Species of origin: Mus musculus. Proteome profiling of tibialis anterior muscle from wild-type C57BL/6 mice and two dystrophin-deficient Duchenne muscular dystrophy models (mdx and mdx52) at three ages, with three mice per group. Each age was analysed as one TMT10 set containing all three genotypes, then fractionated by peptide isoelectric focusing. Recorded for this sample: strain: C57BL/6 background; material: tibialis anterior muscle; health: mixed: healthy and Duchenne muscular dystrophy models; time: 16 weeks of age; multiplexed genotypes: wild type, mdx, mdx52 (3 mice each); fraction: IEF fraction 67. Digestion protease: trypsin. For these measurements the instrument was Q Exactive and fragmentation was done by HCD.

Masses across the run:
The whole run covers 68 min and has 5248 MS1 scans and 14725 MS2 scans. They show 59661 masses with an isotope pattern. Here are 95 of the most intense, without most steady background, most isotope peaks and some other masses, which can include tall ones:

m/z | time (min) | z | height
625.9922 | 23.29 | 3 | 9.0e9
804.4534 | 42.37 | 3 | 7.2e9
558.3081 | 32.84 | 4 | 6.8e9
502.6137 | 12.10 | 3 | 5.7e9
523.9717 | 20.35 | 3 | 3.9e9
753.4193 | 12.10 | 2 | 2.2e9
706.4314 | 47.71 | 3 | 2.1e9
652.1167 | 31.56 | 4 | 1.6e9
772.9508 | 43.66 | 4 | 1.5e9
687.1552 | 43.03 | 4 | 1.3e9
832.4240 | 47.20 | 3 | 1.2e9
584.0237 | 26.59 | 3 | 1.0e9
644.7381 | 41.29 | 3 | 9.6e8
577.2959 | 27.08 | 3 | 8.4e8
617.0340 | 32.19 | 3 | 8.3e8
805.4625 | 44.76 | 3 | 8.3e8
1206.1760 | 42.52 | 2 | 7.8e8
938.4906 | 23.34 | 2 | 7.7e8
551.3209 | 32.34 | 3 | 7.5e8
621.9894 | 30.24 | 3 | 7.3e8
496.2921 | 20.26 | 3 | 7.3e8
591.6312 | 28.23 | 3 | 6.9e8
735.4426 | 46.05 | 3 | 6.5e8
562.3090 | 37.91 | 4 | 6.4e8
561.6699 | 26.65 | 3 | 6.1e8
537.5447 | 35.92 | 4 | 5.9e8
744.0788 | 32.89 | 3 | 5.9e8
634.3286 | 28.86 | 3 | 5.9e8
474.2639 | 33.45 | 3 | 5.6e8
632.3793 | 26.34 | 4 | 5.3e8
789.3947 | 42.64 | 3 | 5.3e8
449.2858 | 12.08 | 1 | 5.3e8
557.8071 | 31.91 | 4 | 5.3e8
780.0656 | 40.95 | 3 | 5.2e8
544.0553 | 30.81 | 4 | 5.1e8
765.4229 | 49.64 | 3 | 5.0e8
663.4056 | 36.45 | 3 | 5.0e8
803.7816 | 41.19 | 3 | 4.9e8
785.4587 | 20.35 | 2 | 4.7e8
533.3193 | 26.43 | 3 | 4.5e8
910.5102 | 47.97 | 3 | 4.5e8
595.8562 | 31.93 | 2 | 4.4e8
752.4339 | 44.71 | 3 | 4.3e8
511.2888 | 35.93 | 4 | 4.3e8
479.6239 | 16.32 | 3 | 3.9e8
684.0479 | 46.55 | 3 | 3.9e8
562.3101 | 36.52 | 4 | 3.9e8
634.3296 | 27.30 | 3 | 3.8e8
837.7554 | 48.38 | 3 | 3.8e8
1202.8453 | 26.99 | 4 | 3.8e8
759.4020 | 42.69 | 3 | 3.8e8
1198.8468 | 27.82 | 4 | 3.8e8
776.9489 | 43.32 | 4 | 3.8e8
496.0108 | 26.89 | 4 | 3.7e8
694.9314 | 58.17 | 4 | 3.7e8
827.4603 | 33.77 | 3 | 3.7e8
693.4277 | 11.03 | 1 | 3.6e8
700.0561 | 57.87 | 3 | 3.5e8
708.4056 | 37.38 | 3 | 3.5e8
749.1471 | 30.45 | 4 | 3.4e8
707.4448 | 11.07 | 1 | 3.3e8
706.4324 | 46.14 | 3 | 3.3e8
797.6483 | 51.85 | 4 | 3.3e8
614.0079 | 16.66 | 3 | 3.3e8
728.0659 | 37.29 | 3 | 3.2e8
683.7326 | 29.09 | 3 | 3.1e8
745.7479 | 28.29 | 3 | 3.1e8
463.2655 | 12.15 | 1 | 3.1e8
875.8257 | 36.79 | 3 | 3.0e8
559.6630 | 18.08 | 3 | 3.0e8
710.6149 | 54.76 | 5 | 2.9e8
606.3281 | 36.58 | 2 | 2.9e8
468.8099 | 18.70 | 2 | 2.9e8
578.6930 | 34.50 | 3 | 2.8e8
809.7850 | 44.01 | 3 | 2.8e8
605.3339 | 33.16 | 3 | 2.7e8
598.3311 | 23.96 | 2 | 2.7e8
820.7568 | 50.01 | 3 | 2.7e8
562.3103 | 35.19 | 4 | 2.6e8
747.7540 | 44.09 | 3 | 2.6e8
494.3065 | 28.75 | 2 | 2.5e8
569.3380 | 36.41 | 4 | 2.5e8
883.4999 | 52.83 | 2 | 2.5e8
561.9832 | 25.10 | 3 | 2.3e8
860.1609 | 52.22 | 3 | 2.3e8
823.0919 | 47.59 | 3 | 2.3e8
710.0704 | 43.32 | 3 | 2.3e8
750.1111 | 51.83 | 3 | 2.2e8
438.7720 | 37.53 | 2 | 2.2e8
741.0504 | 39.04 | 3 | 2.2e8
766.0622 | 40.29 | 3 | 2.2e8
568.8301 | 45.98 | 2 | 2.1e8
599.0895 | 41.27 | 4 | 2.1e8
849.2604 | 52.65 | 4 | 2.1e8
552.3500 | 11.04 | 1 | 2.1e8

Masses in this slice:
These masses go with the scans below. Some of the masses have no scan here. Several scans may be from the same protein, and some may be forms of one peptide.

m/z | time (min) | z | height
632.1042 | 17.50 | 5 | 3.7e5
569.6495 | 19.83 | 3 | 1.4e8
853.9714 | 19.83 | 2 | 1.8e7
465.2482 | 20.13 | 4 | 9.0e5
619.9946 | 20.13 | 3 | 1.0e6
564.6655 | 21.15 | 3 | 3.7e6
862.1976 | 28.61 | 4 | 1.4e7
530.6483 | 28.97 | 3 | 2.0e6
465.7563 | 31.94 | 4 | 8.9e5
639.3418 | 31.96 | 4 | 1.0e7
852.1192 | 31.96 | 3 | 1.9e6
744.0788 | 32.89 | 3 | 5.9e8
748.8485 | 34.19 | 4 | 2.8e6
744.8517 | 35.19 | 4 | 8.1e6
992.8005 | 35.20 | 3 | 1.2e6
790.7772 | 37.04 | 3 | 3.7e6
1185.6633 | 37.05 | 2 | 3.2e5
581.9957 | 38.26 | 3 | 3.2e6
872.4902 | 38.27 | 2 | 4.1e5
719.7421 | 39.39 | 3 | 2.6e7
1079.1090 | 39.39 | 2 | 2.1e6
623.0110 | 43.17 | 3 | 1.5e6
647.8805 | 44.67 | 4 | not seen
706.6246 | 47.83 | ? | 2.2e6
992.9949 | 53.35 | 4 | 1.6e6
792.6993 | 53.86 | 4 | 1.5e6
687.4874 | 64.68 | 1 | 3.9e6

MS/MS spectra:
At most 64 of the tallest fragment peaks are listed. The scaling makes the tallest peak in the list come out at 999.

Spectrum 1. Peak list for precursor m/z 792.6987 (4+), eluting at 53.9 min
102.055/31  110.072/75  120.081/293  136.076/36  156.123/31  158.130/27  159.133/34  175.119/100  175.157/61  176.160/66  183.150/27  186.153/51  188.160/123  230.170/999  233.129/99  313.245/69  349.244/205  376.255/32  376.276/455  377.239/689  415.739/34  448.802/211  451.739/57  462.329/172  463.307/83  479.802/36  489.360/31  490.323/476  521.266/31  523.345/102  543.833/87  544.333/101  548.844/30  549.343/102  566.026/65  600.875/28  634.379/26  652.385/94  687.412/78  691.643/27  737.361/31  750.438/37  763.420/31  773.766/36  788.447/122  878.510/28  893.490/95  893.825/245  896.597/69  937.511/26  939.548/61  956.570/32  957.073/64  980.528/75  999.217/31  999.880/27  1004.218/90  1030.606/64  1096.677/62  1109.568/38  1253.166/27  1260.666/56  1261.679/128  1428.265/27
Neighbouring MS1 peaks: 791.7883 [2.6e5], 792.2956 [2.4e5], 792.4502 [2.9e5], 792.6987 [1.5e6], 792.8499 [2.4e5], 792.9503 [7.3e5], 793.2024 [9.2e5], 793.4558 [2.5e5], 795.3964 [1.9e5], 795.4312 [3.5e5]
Rank 1: [TMT6plex]-FIPYTEEFSEK[TMT6plex]LEAEYK[TMT6plex]K[TMT6plex] (confident)
Source protein: SEC23-interacting protein (Sec23ip, Q6NZC7)
Peak identities: 376.28 = y1, 896.60 = y3, 448.80 = y3^2, 1096.68 = y5, 548.84 = y5^2, 566.03 = y8^3, 956.57 = y10^2, 893.49 = y16^3, 377.24 = b1, 490.32 = b2, 750.44 = b4, 980.53 = b6, 1109.57 = b7, 349.24 = a1, 462.33 = a2, 788.45 = precursor-17^4, 102.06 = immonium E, 120.08 = immonium F, 136.08 = immonium Y, 230.17 = whole tag, 893.83 = y16^3 M+1, 957.07 = y10^2 M+1

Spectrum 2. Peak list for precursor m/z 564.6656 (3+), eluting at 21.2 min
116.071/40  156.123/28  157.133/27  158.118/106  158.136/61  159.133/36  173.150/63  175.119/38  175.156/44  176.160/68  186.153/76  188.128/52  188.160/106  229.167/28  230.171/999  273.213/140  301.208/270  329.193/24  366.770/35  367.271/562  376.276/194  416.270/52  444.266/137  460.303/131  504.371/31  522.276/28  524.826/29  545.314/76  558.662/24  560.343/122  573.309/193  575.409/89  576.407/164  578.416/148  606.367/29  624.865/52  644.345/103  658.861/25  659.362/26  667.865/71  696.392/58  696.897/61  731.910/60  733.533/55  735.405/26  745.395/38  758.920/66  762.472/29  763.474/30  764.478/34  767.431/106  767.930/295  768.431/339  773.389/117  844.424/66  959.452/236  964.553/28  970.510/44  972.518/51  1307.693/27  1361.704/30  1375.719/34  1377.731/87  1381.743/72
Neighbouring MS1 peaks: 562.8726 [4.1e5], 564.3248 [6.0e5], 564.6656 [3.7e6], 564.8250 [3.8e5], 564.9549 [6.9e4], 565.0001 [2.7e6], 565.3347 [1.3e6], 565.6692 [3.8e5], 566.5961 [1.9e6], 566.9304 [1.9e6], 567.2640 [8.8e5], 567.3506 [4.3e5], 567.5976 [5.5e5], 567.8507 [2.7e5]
Rank 1: no peptide assigned

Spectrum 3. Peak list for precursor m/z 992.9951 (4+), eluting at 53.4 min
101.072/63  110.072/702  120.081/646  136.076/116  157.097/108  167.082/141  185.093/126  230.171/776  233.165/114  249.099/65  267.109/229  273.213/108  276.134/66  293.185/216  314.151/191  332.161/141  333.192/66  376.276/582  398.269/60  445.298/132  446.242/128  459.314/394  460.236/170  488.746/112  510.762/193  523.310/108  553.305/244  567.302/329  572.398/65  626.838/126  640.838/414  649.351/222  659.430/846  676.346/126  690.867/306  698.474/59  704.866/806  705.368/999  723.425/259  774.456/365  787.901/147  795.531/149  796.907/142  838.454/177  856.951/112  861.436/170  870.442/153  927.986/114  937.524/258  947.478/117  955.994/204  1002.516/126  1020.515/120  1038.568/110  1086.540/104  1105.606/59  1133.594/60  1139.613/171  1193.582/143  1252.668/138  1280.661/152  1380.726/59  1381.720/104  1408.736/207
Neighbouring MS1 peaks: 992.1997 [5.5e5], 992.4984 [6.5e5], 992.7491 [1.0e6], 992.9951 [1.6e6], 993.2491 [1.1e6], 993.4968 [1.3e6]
Rank 1: [TMT6plex]-FRC[Carbamidomethyl]PETLFQPSFIGMESAGIHETTYN[Deamidated]SIM[Oxidation]K[TMT6plex] as its M+2 isotope (fairly confident)
Source protein: Actin, alpha skeletal muscle (Acta1, P68134) (or a close relative)
Peak identities: 376.28 = y1, 523.31 = y2, 723.43 = y4, 838.45 = y5, 460.24 = b5^2, 1020.52 = b6, 510.76 = b6^2, 1133.59 = b7, 567.30 = b7^2, 1280.66 = b8, 640.84 = b8^2, 1408.74 = b9, 704.87 = b9^2, 796.91 = b11^2, 870.44 = b12^2, 459.31 = y2-64, 572.40 = y3-64, 659.43 = y4-64, 774.46 = y5-64, 937.52 = y6-64, 1038.57 = y7-64, 1139.61 = y8-64, 676.35 = b3-17, 787.90 = b11-18^2, 861.44 = b12-18^2, 1105.61 = a7, 1252.67 = a8, 1380.73 = a9, 157.10 = internal PS-28, 167.08 = internal PS-18, 185.09 = internal PS, 249.10 = internal HE-18, 267.11 = internal HE, 276.13 = internal FQ, 314.15 = internal PSF-18, 332.16 = internal PSF, 101.07 = immonium Q, 110.07 = immonium H, 120.08 = immonium F, 136.08 = immonium Y, 230.17 = whole tag, 705.37 = b9^2 M+1, 1381.72 = a9 M+1

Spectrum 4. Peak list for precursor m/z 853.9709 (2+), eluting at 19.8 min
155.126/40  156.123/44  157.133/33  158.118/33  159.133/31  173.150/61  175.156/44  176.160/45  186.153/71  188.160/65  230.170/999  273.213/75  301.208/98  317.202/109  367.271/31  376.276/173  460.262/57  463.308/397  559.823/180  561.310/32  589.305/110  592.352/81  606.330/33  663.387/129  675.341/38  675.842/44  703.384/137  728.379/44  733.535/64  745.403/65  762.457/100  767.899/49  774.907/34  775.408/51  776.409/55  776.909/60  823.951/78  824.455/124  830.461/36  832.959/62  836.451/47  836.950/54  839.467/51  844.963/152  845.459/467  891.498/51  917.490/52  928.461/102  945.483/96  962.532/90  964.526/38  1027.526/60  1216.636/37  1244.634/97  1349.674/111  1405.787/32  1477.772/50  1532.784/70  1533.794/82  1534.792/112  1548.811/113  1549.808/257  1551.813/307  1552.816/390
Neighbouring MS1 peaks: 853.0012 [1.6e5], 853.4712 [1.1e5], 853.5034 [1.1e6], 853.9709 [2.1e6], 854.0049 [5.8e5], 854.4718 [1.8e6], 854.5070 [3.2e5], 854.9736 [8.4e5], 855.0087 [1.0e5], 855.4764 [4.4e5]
Rank 1: [TMT6plex]-SE[Methyl]ERAEVAESK[TMT6plex] (fairly confident)
Source protein: Tropomyosin beta chain (Tpm2, P58774)
Peak identities: 376.28 = y1, 463.31 = y2, 592.35 = y3, 663.39 = y4, 762.46 = y5, 891.50 = y6, 962.53 = y7, 559.82 = y8^2, 317.20 = b1, 460.26 = b2, 589.31 = b3, 745.40 = b4, 945.48 = b6, 1244.63 = b9, 728.38 = b4-17, 928.46 = b6-17, 1027.53 = b7-17, 561.31 = a3, 917.49 = a6, 1216.64 = a9, 844.96 = precursor-18^2, 845.46 = precursor-17^2, 230.17 = whole tag

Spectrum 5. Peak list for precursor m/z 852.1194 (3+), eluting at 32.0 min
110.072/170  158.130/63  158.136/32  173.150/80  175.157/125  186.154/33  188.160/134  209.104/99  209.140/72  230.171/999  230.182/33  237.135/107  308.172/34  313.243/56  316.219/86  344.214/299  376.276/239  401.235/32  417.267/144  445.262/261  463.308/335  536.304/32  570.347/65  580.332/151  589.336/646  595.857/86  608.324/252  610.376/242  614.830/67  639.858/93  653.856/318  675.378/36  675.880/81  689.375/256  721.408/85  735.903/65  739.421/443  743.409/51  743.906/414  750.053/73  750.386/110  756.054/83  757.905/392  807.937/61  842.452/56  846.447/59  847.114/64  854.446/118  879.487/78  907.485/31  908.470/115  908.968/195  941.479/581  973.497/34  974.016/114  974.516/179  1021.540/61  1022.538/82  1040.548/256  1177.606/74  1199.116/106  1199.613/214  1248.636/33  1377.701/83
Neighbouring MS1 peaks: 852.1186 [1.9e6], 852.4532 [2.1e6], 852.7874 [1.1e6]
Rank 1: [TMT6plex]-NTYPK[TMT6plex]DEAHVSDEFSK[TMT6plex] (confident)
Source protein: Reticulon-4 (Rtn4, Q99P72)
Peak identities: 376.28 = y1, 463.31 = y2, 610.38 = y3, 739.42 = y4, 854.45 = y5, 941.48 = y6, 1040.55 = y7, 1177.61 = y8, 1248.64 = y9, 974.02 = y13^2, 344.21 = b1, 445.26 = b2, 608.32 = b3, 589.34 = b6^2, 653.86 = b7^2, 689.38 = b8^2, 757.91 = b9^2, 908.47 = b12^2, 721.41 = y4-18, 1022.54 = y7-18, 316.22 = a1, 417.27 = a2, 580.33 = a3, 846.45 = precursor-17^3, 209.10 = internal AH, 209.14 = internal HV-28, 237.14 = internal HV, 308.17 = internal AHV, 570.35 = internal PK[TMT6plex]D, 907.49 = internal PK[TMT6plex]DEAH, 110.07 = immonium H, 230.17 = whole tag, 908.97 = b12^2 M+1, 974.52 = y13^2 M+1

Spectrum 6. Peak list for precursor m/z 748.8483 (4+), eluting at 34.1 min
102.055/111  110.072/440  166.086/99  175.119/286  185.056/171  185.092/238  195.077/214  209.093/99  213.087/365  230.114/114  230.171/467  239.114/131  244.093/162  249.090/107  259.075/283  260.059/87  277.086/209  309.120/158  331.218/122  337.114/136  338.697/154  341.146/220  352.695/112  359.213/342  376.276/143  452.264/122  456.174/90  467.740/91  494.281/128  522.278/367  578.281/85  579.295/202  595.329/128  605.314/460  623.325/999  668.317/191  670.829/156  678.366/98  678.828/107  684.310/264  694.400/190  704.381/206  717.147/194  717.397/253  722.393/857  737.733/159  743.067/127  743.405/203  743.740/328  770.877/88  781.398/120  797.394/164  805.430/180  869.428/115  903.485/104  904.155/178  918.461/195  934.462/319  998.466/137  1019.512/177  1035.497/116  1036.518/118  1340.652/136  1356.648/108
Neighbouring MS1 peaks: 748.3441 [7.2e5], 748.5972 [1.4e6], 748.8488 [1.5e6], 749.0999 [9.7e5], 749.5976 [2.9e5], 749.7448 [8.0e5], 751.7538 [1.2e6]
Rank 1: [TMT6plex]-EYTVM[Oxidation]EPDQDGAAPSHTHIYQW[Oxidation]R (leaning)
Source protein: Nidogen-1 (Nid1, P10493), if the peptide is right
Peak identities: 175.12 = y1, 668.32 = y4, 781.40 = y5, 918.46 = y6, 1019.51 = y7, 1340.65 = y10, 670.83 = y10^2, 359.21 = b1, 522.28 = b2, 623.33 = b3, 722.39 = b4, 869.43 = b5, 998.47 = b6, 605.31 = b3-18, 704.38 = b4-18, 805.43 = b5-64, 331.22 = a1, 494.28 = a2, 595.33 = a3, 694.40 = a4, 185.09 = internal PS, 213.09 = internal PD, 239.11 = internal HT, 244.09 = internal DQ, 249.09 = internal M[Oxidation]E-28, 259.08 = internal M[Oxidation]E-18, 277.09 = internal M[Oxidation]E, 341.15 = internal PDQ, 456.17 = internal PDQD, 102.06 = immonium E, 110.07 = immonium H, 230.17 = whole tag

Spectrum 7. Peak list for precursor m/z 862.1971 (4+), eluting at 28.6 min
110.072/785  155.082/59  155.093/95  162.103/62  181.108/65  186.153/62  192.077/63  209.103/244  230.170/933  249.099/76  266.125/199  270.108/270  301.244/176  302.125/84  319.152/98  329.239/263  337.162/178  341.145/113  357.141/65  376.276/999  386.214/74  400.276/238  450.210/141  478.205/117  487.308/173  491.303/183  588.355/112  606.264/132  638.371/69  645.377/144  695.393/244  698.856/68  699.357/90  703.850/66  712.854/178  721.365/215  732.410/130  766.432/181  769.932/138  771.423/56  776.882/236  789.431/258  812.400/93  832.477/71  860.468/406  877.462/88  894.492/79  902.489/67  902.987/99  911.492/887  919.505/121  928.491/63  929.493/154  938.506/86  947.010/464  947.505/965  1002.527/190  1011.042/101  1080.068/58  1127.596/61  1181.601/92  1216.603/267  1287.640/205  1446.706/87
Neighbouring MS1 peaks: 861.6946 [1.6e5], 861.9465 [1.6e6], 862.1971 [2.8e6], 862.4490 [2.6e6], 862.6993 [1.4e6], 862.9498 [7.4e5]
Rank 1: [TMT6plex]-VASTGSGASPGDAHQAPGEK[TMT6plex]GTEQAGFDK[TMT6plex] as its M+1 isotope (confident)
Source protein: Synemin (Synm, Q70IV5)
Peak identities: 376.28 = y1, 491.30 = y2, 638.37 = y3, 695.39 = y4, 766.43 = y5, 894.49 = y6, 1181.60 = y9, 769.93 = y10^2, 911.49 = y13^2, 947.01 = y14^2, 1011.04 = y15^2, 329.24 = b1, 400.28 = b2, 487.31 = b3, 588.36 = b4, 645.38 = b5, 732.41 = b6, 789.43 = b7, 860.47 = b8, 947.51 = b9, 1216.60 = b12, 1287.64 = b13, 712.85 = b14^2, 776.88 = b15^2, 812.40 = b16^2, 877.46 = y6-17, 902.49 = y13-18^2, 938.51 = y14-17^2, 1002.53 = y15-17^2, 771.42 = b7-18, 929.49 = b9-18, 703.85 = b14-18^2, 301.24 = a1, 832.48 = a8, 919.51 = a9, 155.08 = internal PG, 181.11 = internal AH-28, 209.10 = internal AH, 266.13 = internal HQ, 270.11 = internal PGD, 337.16 = internal AHQ, 341.15 = internal PGDA, 357.14 = internal SPGD, 478.21 = internal PGDAH, 606.26 = internal PGDAHQ, 110.07 = immonium H, 230.17 = whole tag, 902.99 = y13-18^2 M+1

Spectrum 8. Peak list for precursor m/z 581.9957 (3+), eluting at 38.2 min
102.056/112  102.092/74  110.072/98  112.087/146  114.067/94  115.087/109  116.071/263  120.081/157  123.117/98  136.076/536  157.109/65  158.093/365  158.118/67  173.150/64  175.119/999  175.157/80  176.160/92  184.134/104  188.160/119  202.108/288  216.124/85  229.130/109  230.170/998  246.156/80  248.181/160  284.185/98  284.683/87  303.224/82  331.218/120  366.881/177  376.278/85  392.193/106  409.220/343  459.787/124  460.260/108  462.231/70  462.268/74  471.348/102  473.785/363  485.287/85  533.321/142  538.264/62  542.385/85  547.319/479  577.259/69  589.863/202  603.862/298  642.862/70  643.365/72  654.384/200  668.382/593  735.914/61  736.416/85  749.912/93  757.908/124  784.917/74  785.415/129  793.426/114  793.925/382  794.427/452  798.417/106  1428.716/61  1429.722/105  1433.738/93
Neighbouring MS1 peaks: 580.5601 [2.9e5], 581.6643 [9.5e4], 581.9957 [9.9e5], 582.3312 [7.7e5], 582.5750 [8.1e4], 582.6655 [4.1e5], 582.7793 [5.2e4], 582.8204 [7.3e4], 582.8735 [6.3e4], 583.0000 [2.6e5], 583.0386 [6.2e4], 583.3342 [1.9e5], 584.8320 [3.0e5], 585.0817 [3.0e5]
Rank 1: [TMT6plex]-TEK[TMT6plex]EFLEYAR (confident)
Source protein: Large ribosomal subunit protein mL45 (Mrpl45, Q9D0Q7)
Peak identities: 175.12 = y1, 246.16 = y2, 409.22 = y3, 538.26 = y4, 798.42 = y6, 642.86 = y8^2, 331.22 = b1, 460.26 = b2, 473.79 = b4^2, 547.32 = b5^2, 603.86 = b6^2, 668.38 = b7^2, 749.91 = b8^2, 157.11 = y1-18, 158.09 = y1-17, 229.13 = y2-17, 392.19 = y3-17, 303.22 = a1, 102.06 = immonium E, 112.09 = immonium R-17, 120.08 = immonium F, 136.08 = immonium Y, 230.17 = whole tag, 643.37 = y8^2 M+1

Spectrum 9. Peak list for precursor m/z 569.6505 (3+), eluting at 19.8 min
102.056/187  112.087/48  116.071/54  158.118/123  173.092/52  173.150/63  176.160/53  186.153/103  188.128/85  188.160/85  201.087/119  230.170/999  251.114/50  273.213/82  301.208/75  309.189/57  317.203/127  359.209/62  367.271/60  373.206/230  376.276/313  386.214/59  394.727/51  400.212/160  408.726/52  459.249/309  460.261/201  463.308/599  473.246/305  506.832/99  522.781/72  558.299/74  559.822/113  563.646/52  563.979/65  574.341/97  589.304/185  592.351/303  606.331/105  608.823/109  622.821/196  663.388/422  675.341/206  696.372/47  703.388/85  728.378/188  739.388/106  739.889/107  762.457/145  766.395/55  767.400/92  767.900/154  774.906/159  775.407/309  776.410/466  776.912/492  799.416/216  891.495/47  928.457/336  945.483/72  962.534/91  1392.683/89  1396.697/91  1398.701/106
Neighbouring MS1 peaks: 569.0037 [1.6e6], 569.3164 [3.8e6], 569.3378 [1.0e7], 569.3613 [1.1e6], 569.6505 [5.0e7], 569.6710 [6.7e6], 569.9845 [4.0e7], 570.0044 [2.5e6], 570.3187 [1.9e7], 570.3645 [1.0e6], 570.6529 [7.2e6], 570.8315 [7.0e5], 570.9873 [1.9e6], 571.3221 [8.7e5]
The same neutral mass as scan 4, in a different charge state and at about the same time. Shared peaks include that scan's y1, y2, y3, y4, y5, y6, y7 and y8^2.
Rank 1: [TMT6plex]-SE[Methyl]ERAEVAESK[TMT6plex] (fairly confident)
Source protein: Tropomyosin beta chain (Tpm2, P58774)
Peak identities: 376.28 = y1, 463.31 = y2, 592.35 = y3, 663.39 = y4, 762.46 = y5, 891.50 = y6, 962.53 = y7, 559.82 = y8^2, 317.20 = b1, 460.26 = b2, 589.30 = b3, 373.21 = b4^2, 408.73 = b5^2, 945.48 = b6, 473.25 = b6^2, 522.78 = b7^2, 558.30 = b8^2, 622.82 = b9^2, 574.34 = y3-18, 728.38 = b4-17, 799.42 = b5-17, 400.21 = b5-17^2, 928.46 = b6-17, 563.65 = precursor-18^3, 563.98 = precursor-17^3, 173.09 = internal AE-28, 201.09 = internal AE, 102.06 = immonium E, 112.09 = immonium R-17, 230.17 = whole tag

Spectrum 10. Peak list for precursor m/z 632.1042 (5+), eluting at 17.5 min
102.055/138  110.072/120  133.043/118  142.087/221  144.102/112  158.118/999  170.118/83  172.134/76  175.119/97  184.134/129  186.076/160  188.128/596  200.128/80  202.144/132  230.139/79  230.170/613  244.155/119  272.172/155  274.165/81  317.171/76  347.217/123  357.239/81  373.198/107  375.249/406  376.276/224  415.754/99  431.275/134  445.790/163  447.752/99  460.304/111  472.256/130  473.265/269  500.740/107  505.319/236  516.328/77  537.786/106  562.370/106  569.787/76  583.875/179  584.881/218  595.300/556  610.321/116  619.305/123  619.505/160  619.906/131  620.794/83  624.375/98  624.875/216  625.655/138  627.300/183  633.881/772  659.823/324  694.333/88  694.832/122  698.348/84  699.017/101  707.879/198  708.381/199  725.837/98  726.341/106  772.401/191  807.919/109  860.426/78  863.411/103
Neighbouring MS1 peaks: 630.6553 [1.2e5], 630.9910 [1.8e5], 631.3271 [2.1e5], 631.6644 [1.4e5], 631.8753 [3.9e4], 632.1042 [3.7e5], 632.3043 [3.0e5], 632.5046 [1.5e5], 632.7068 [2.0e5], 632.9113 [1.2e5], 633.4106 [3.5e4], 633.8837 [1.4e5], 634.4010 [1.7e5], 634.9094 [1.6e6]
Rank 1: [TMT6plex]-M[Oxidation]C[Carbamidomethyl]K[TMT6plex]DEDEC[Carbamidomethyl]AEGK[TMT6plex]HD[Dehydrated]C[Carbamidomethyl]TEK[TMT6plex] (doubtful); else [TMT6plex]-M[Oxidation]C[Carbamidomethyl]K[TMT6plex]DEDEC[Carbamidomethyl]AEGK[TMT6plex]HDC[Carbamidomethyl]T[Dehydrated]EK[TMT6plex] (doubtful)
Source protein: Fibrillin-1 (Fbn1, Q61554), if the peptide is right
Peak identities (first sequence): 376.28 = y1, 505.32 = y2, 863.41 = y5, 500.74 = y6^2, 707.88 = y8^2, 472.26 = y8^3, 772.40 = y9^2, 807.92 = y10^2, 447.75 = b3^2, 569.79 = b5^2, 627.30 = b6^2, 244.16 = y2-18^2, 619.31 = precursor-64^5, 102.06 = immonium E, 110.07 = immonium H, 133.04 = immonium C(cam), 230.17 = whole tag, 619.51 = precursor-64^5 M+1, 708.38 = y8^2 M+1

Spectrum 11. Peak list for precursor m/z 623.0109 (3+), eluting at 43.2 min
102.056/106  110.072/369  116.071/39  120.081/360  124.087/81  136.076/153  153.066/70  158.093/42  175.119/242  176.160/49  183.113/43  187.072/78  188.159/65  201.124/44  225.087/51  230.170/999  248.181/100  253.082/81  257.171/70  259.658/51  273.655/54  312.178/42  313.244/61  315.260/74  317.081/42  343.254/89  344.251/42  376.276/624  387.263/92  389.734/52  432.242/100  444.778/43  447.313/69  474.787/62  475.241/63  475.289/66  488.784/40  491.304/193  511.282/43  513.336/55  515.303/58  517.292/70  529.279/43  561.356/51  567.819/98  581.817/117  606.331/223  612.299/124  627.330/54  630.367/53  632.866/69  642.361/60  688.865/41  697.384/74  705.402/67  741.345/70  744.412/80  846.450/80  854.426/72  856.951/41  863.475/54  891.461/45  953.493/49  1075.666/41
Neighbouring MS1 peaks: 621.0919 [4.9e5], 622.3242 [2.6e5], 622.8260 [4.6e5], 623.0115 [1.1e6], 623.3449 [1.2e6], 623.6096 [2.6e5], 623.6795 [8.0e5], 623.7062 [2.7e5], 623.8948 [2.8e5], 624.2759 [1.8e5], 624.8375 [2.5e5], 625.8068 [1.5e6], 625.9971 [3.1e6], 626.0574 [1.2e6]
Rank 1: [TMT6plex]-RC[Carbamidomethyl]LFGLGEVDDK[TMT6plex] (confident)
Source protein: Kelch-like protein 41 (Klhl41, A2AUC9)
Peak identities: 376.28 = y1, 491.30 = y2, 606.33 = y3, 705.40 = y4, 891.46 = y6, 273.66 = b2^2, 863.48 = b5, 432.24 = b5^2, 488.78 = b6^2, 517.29 = b7^2, 581.82 = b8^2, 688.87 = b10^2, 529.28 = b2-17, 642.36 = b3-17, 846.45 = b5-17, 102.06 = immonium E, 120.08 = immonium F, 230.17 = whole tag

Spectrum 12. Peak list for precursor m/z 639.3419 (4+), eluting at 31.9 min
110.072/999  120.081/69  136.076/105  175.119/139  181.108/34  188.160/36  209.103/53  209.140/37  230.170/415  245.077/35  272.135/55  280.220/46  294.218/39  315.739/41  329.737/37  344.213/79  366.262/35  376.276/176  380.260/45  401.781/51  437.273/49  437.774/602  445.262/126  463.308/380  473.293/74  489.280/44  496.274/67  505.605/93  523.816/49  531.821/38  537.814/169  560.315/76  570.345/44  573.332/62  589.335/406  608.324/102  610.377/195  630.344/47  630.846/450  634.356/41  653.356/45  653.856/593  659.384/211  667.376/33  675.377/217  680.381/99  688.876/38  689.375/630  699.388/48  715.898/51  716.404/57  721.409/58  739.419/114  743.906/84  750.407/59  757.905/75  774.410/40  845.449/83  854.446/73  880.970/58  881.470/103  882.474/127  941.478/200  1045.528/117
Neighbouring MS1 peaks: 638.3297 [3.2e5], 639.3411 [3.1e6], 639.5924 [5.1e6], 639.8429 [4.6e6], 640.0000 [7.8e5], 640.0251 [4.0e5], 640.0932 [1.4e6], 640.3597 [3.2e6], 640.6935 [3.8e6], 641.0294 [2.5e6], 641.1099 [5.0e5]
The same neutral mass as scan 5, in a different charge state and at about the same time. Recurring here: scan 5's b8^2, b9^2, y1, y2, y3, y4, y5 and y6.
Rank 1: [TMT6plex]-NTYPK[TMT6plex]DEAHVSDEFSK[TMT6plex] (confident)
Source protein: Reticulon-4 (Rtn4, Q99P72)
Peak identities: 376.28 = y1, 463.31 = y2, 610.38 = y3, 739.42 = y4, 854.45 = y5, 941.48 = y6, 344.21 = b1, 445.26 = b2, 608.32 = b3, 531.82 = b5^2, 589.34 = b6^2, 653.86 = b7^2, 689.38 = b8^2, 757.91 = b9^2, 505.61 = b9^3, 721.41 = y4-18, 181.11 = internal AH-28, 209.10 = internal AH, 245.08 = internal DE, 473.29 = internal K[TMT6plex]D, 570.35 = internal PK[TMT6plex]D, 699.39 = internal PK[TMT6plex]DE, 110.07 = immonium H, 120.08 = immonium F, 136.08 = immonium Y, 230.17 = whole tag

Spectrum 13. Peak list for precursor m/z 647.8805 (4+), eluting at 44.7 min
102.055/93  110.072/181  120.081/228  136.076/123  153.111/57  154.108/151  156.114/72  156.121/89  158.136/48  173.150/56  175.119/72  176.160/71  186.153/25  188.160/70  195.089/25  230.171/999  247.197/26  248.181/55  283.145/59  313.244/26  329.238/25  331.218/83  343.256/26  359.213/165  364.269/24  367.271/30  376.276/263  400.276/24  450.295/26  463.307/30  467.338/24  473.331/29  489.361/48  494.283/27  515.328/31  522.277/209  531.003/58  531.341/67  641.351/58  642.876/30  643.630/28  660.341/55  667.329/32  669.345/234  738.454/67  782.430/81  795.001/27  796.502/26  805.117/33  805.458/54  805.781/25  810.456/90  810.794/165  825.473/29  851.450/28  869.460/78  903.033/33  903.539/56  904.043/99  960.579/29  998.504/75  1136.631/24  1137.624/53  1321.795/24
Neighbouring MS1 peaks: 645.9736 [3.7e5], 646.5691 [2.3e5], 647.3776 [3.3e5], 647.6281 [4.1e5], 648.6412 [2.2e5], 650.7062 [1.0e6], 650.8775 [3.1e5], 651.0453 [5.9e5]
Rank 1: [TMT6plex]-EYFLSEIEEEK[TMT6plex]K[TMT6plex]K[TMT6plex] (confident)
Source protein: Kelch-like protein 41 (Klhl41, A2AUC9)
Peak identities: 376.28 = y1, 367.27 = y2^2, 364.27 = y3^3, 450.30 = y5^3, 531.00 = y7^3, 904.04 = y9^2, 960.58 = y10^2, 359.21 = b1, 522.28 = b2, 669.35 = b3, 782.43 = b4, 869.46 = b5, 998.50 = b6, 851.45 = b5-18, 331.22 = a1, 494.28 = a2, 641.35 = a3, 102.06 = immonium E, 120.08 = immonium F, 136.08 = immonium Y, 230.17 = whole tag, 531.34 = y7^3 M+1

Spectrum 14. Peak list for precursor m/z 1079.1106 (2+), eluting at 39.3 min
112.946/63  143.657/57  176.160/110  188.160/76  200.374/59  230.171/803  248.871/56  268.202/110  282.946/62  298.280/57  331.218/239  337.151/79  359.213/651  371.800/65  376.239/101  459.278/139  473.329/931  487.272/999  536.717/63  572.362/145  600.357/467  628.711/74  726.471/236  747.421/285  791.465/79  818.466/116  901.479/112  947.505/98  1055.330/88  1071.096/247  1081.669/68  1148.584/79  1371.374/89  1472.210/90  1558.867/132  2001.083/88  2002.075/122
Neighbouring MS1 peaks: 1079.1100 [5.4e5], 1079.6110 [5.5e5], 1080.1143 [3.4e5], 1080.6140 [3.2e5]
Rank 1: [TMT6plex]-EQLFAEEAGARPGVPK[TMT6plex] (confident)
Source protein: von Willebrand factor A domain-containing protein 1 (Vwa1, Q8R2Z5)
Peak identities: 473.33 = y2, 726.47 = y5, 1081.67 = y9, 359.21 = b1, 487.27 = b2, 600.36 = b3, 747.42 = b4, 818.47 = b5, 947.51 = b6, 331.22 = a1, 459.28 = a2, 572.36 = a3, 230.17 = whole tag

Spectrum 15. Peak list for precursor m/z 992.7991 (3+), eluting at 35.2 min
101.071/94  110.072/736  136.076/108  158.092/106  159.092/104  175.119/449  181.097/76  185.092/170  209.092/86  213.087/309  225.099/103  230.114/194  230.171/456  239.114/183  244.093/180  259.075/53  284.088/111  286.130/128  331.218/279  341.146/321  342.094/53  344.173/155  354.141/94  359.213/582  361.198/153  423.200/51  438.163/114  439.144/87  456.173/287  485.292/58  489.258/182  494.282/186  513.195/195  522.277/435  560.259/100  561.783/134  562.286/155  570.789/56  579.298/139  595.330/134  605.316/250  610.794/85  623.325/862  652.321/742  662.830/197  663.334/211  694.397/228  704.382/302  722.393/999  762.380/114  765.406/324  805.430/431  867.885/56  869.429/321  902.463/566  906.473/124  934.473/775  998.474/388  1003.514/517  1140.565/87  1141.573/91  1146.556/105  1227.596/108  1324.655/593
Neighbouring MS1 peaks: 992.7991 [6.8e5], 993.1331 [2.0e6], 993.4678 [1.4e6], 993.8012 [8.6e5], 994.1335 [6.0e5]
Rank 1: [TMT6plex]-EYTVM[Oxidation]EPDQDGAAPSHTHIYQWR (confident)
Source protein: Nidogen-1 (Nid1, P10493)
Peak identities: 175.12 = y1, 361.20 = y2, 489.26 = y3, 652.32 = y4, 765.41 = y5, 902.46 = y6, 1003.51 = y7, 1140.57 = y8, 570.79 = y8^2, 1227.60 = y9, 1324.66 = y10, 662.83 = y10^2, 762.38 = y13^2, 359.21 = b1, 522.28 = b2, 623.33 = b3, 722.39 = b4, 869.43 = b5, 998.47 = b6, 158.09 = y1-17, 344.17 = y2-17, 561.78 = y8-18^2, 605.32 = b3-18, 704.38 = b4-18, 805.43 = b5-64, 934.47 = b6-64, 1146.56 = b8-64, 331.22 = a1, 494.28 = a2, 595.33 = a3, 694.40 = a4, 185.09 = internal PS, 213.09 = internal PD, 225.10 = internal SH, 239.11 = internal HT, 244.09 = internal DQ, 341.15 = internal PDQ, 423.20 = internal PSHT, 456.17 = internal PDQD, 513.20 = internal PDQDG, 560.26 = internal PSHTH, 101.07 = immonium Q, 110.07 = immonium H, 136.08 = immonium Y, 159.09 = immonium W, 230.17 = whole tag, 562.29 = y8-18^2 M+1, 663.33 = y10^2 M+1, 1141.57 = y8 M+1

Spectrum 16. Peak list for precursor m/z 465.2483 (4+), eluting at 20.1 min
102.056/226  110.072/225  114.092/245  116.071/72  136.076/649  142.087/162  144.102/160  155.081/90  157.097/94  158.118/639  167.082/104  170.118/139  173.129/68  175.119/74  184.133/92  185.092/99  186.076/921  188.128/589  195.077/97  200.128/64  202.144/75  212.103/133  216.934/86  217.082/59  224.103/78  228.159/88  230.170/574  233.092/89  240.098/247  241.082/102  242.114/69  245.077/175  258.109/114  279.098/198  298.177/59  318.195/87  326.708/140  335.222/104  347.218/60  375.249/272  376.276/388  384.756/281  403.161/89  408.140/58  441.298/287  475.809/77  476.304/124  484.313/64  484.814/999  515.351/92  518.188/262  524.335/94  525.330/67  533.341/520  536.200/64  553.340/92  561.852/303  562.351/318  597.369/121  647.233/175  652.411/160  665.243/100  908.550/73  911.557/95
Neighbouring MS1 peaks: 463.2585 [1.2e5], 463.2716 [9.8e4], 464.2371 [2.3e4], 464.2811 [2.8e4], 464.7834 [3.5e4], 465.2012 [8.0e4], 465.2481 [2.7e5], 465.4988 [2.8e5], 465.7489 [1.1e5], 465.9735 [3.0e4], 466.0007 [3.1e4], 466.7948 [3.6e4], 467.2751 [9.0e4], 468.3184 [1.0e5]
Rank 1: QEYDEAGPSIVHRK[TMT6plex] (confident)
Source protein: Actin, alpha skeletal muscle (Acta1, P68134) (or a close relative)
Peak identities: 376.28 = y1, 335.22 = y3^2, 384.76 = y4^2, 441.30 = y5^2, 484.81 = y6^2, 533.34 = y7^2, 561.85 = y8^2, 597.37 = y9^2, 258.11 = b2, 536.20 = b4, 665.24 = b5, 515.35 = y2-17, 652.41 = y3-17, 326.71 = y3-17^2, 475.81 = y6-18^2, 476.30 = y6-17^2, 524.34 = y7-18^2, 553.34 = y8-17^2, 240.10 = b2-18, 241.08 = b2-17, 403.16 = b3-18, 518.19 = b4-18, 647.23 = b5-18, 155.08 = internal GP, 157.10 = internal PS-28, 167.08 = internal PS-18, 185.09 = internal PS, 217.08 = internal DE-28, 224.10 = internal GPS-18, 242.11 = internal GPS, 245.08 = internal DE, 279.10 = internal YD, 298.18 = internal PSI, 408.14 = internal EYD, 102.06 = immonium E, 110.07 = immonium H, 136.08 = immonium Y, 230.17 = whole tag, 562.35 = y8^2 M+1

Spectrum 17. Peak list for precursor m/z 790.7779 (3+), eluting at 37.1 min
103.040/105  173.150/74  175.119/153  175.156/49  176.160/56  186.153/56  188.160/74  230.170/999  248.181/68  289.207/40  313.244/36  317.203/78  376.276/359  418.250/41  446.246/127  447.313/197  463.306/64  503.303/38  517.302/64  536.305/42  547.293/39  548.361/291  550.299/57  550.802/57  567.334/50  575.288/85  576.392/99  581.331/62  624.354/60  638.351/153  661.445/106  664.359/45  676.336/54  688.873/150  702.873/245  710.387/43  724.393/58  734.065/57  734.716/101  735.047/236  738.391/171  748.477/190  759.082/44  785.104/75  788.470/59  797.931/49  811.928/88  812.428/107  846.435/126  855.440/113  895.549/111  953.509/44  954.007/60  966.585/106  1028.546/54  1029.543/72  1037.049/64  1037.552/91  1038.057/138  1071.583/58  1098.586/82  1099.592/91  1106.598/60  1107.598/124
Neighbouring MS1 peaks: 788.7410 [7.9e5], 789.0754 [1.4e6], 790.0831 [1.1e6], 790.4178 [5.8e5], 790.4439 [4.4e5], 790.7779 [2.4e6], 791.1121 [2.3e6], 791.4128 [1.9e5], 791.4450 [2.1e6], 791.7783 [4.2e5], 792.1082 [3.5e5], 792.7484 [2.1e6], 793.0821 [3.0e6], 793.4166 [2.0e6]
Rank 1: [TMT6plex]-SEETK[TMT6plex]QNEAFSLTAK[TMT6plex] (confident)
Source protein: Complement C3 (C3, P01027)
Peak identities: 376.28 = y1, 447.31 = y2, 548.36 = y3, 661.45 = y4, 748.48 = y5, 895.55 = y6, 966.59 = y7, 317.20 = b1, 446.25 = b2, 575.29 = b3, 676.34 = b4, 517.30 = b5^2, 581.33 = b6^2, 638.35 = b7^2, 702.87 = b8^2, 738.39 = b9^2, 811.93 = b10^2, 855.44 = b11^2, 846.44 = b11-18^2, 953.51 = b13-18^2, 289.21 = a1, 418.25 = a2, 547.29 = a3, 785.10 = precursor-17^3, 230.17 = whole tag, 812.43 = b10^2 M+1, 954.01 = b13-18^2 M+1

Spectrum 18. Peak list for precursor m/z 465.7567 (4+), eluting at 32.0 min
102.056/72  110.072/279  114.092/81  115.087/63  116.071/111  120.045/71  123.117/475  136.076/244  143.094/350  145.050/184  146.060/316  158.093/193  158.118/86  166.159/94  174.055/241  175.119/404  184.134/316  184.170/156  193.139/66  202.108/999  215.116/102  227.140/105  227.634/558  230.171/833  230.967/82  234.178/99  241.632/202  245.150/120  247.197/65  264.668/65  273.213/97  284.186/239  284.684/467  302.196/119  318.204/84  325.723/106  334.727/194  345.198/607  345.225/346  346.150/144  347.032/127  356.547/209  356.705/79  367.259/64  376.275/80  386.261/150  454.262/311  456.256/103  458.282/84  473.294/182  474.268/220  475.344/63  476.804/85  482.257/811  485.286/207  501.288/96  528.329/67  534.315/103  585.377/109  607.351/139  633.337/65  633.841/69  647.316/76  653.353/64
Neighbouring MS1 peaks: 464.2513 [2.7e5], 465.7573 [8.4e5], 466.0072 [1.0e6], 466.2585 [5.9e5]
Rank 1: [TMT6plex]-DHIK[TMT6plex]DEW[Trp->Kynurenin]EGLR (fairly confident)
Source protein: RNA helicase aquarius (Aqr, Q8CFQ3)
Peak identities: 175.12 = y1, 345.23 = y3, 474.27 = y4, 633.34 = y8^2, 345.20 = b1, 482.26 = b2, 241.63 = b2^2, 476.80 = b4^2, 318.20 = b4^3, 534.32 = b5^2, 356.55 = b5^3, 158.09 = y1-17, 456.26 = y4-18, 647.32 = y5-17, 454.26 = a2, 102.06 = immonium E, 110.07 = immonium H, 230.17 = whole tag, 633.84 = y8^2 M+1

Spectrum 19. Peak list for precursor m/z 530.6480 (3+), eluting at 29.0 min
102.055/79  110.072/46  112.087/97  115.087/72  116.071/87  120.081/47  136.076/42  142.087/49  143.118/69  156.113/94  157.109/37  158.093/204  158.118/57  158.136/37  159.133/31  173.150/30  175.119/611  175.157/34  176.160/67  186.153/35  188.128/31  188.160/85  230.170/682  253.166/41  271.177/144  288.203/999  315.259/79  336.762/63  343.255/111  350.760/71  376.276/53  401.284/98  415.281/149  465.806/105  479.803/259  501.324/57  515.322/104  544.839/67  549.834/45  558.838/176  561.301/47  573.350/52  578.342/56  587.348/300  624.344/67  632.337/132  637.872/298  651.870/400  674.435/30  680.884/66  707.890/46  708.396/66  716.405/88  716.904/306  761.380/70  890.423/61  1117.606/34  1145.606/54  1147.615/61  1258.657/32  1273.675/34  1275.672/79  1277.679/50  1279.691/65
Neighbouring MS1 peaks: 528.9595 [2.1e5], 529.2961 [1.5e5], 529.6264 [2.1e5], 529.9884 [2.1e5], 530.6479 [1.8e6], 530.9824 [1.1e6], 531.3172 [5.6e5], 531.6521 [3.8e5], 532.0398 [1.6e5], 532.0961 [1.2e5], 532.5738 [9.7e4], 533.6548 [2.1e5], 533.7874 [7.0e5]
Rank 1: [TMT6plex]-LK[TMT6plex]EEASGELR (confident)
Source protein: Synemin (Synm, Q70IV5)
Peak identities: 175.12 = y1, 288.20 = y2, 561.30 = y5, 632.34 = y6, 761.38 = y7, 890.42 = y8, 624.34 = y9^2, 343.26 = b1, 350.76 = b2^2, 415.28 = b3^2, 479.80 = b4^2, 515.32 = b5^2, 558.84 = b6^2, 587.35 = b7^2, 651.87 = b8^2, 157.11 = y1-18, 158.09 = y1-17, 271.18 = y2-17, 549.83 = b6-18^2, 578.34 = b7-18^2, 315.26 = a1, 102.06 = immonium E, 112.09 = immonium R-17, 230.17 = whole tag

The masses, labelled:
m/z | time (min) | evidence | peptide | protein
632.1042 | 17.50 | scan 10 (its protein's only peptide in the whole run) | [TMT6plex]-M[Oxidation]C[Carbamidomethyl]K[TMT6plex]DEDEC[Carbamidomethyl]AEGK[TMT6plex]HD[Dehydrated]C[Carbamidomethyl]TEK[TMT6plex] (only a guess) | Fbn1, if the peptide is right (rests on one peptide)
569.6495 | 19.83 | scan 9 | [TMT6plex]-SE[Methyl]ERAEVAESK[TMT6plex] | Tpm2
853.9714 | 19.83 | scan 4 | [TMT6plex]-SE[Methyl]ERAEVAESK[TMT6plex] | Tpm2
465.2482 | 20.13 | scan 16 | QEYDEAGPSIVHRK[TMT6plex] | Acta1 (or a close relative)
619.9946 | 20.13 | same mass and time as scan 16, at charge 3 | QEYDEAGPSIVHRK[TMT6plex] | Acta1 (or a close relative)
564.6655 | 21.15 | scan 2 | no label | -
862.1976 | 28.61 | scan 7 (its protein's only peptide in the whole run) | [TMT6plex]-VASTGSGASPGDAHQAPGEK[TMT6plex]GTEQAGFDK[TMT6plex] as its M+1 isotope | Synm (rests on one peptide)
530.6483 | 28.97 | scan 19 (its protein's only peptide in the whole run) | [TMT6plex]-LK[TMT6plex]EEASGELR | Synm (rests on one peptide)
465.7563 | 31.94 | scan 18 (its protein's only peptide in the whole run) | [TMT6plex]-DHIK[TMT6plex]DEW[Trp->Kynurenin]EGLR | Aqr (rests on one peptide)
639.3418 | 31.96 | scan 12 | [TMT6plex]-NTYPK[TMT6plex]DEAHVSDEFSK[TMT6plex] | Rtn4
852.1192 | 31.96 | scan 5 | [TMT6plex]-NTYPK[TMT6plex]DEAHVSDEFSK[TMT6plex] | Rtn4
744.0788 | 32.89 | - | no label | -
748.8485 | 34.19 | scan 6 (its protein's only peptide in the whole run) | [TMT6plex]-EYTVM[Oxidation]EPDQDGAAPSHTHIYQW[Oxidation]R (uncertain) | Nid1, if the peptide is right (rests on one peptide)
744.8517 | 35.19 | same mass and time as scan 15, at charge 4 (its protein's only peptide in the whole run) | [TMT6plex]-EYTVM[Oxidation]EPDQDGAAPSHTHIYQWR | Nid1 (rests on one peptide)
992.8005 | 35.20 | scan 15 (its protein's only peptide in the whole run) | [TMT6plex]-EYTVM[Oxidation]EPDQDGAAPSHTHIYQWR | Nid1 (rests on one peptide)
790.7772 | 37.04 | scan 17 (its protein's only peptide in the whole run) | [TMT6plex]-SEETK[TMT6plex]QNEAFSLTAK[TMT6plex] | C3 (rests on one peptide)
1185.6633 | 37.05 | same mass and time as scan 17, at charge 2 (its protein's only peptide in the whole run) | [TMT6plex]-SEETK[TMT6plex]QNEAFSLTAK[TMT6plex] | C3 (rests on one peptide)
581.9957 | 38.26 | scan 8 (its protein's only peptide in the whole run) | [TMT6plex]-TEK[TMT6plex]EFLEYAR | Mrpl45 (rests on one peptide)
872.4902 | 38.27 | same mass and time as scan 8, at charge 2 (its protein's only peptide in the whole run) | [TMT6plex]-TEK[TMT6plex]EFLEYAR | Mrpl45 (rests on one peptide)
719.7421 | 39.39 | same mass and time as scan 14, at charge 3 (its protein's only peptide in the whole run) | [TMT6plex]-EQLFAEEAGARPGVPK[TMT6plex] | Vwa1 (rests on one peptide)
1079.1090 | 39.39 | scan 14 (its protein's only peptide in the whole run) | [TMT6plex]-EQLFAEEAGARPGVPK[TMT6plex] | Vwa1 (rests on one peptide)
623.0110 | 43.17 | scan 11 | [TMT6plex]-RC[Carbamidomethyl]LFGLGEVDDK[TMT6plex] | Klhl41
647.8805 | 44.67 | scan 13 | [TMT6plex]-EYFLSEIEEEK[TMT6plex]K[TMT6plex]K[TMT6plex] | Klhl41
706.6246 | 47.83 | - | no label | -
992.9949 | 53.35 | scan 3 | [TMT6plex]-FRC[Carbamidomethyl]PETLFQPSFIGMESAGIHETTYN[Deamidated]SIM[Oxidation]K[TMT6plex] as its M+2 isotope | Acta1 (or a close relative)
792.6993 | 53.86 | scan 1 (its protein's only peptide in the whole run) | [TMT6plex]-FIPYTEEFSEK[TMT6plex]LEAEYK[TMT6plex]K[TMT6plex] | Sec23ip (rests on one peptide)
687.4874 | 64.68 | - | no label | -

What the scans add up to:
- Scans 3 and 16: 2 peptides of Actin, alpha skeletal muscle (Acta1, P68134). These scans cover residues 257-286 and 362-375 of its 377 residues. Each could also come from a close relative.
- Scans 7 and 19: 2 peptides of Synemin (Synm, Q70IV5). These scans cover residues 908-917 and 1494-1522 of its 1561 residues.
- Scans 11 and 13: 2 peptides of Kelch-like protein 41 (Klhl41, A2AUC9). These scans cover residues 60-72 and 388-399 of its 606 residues.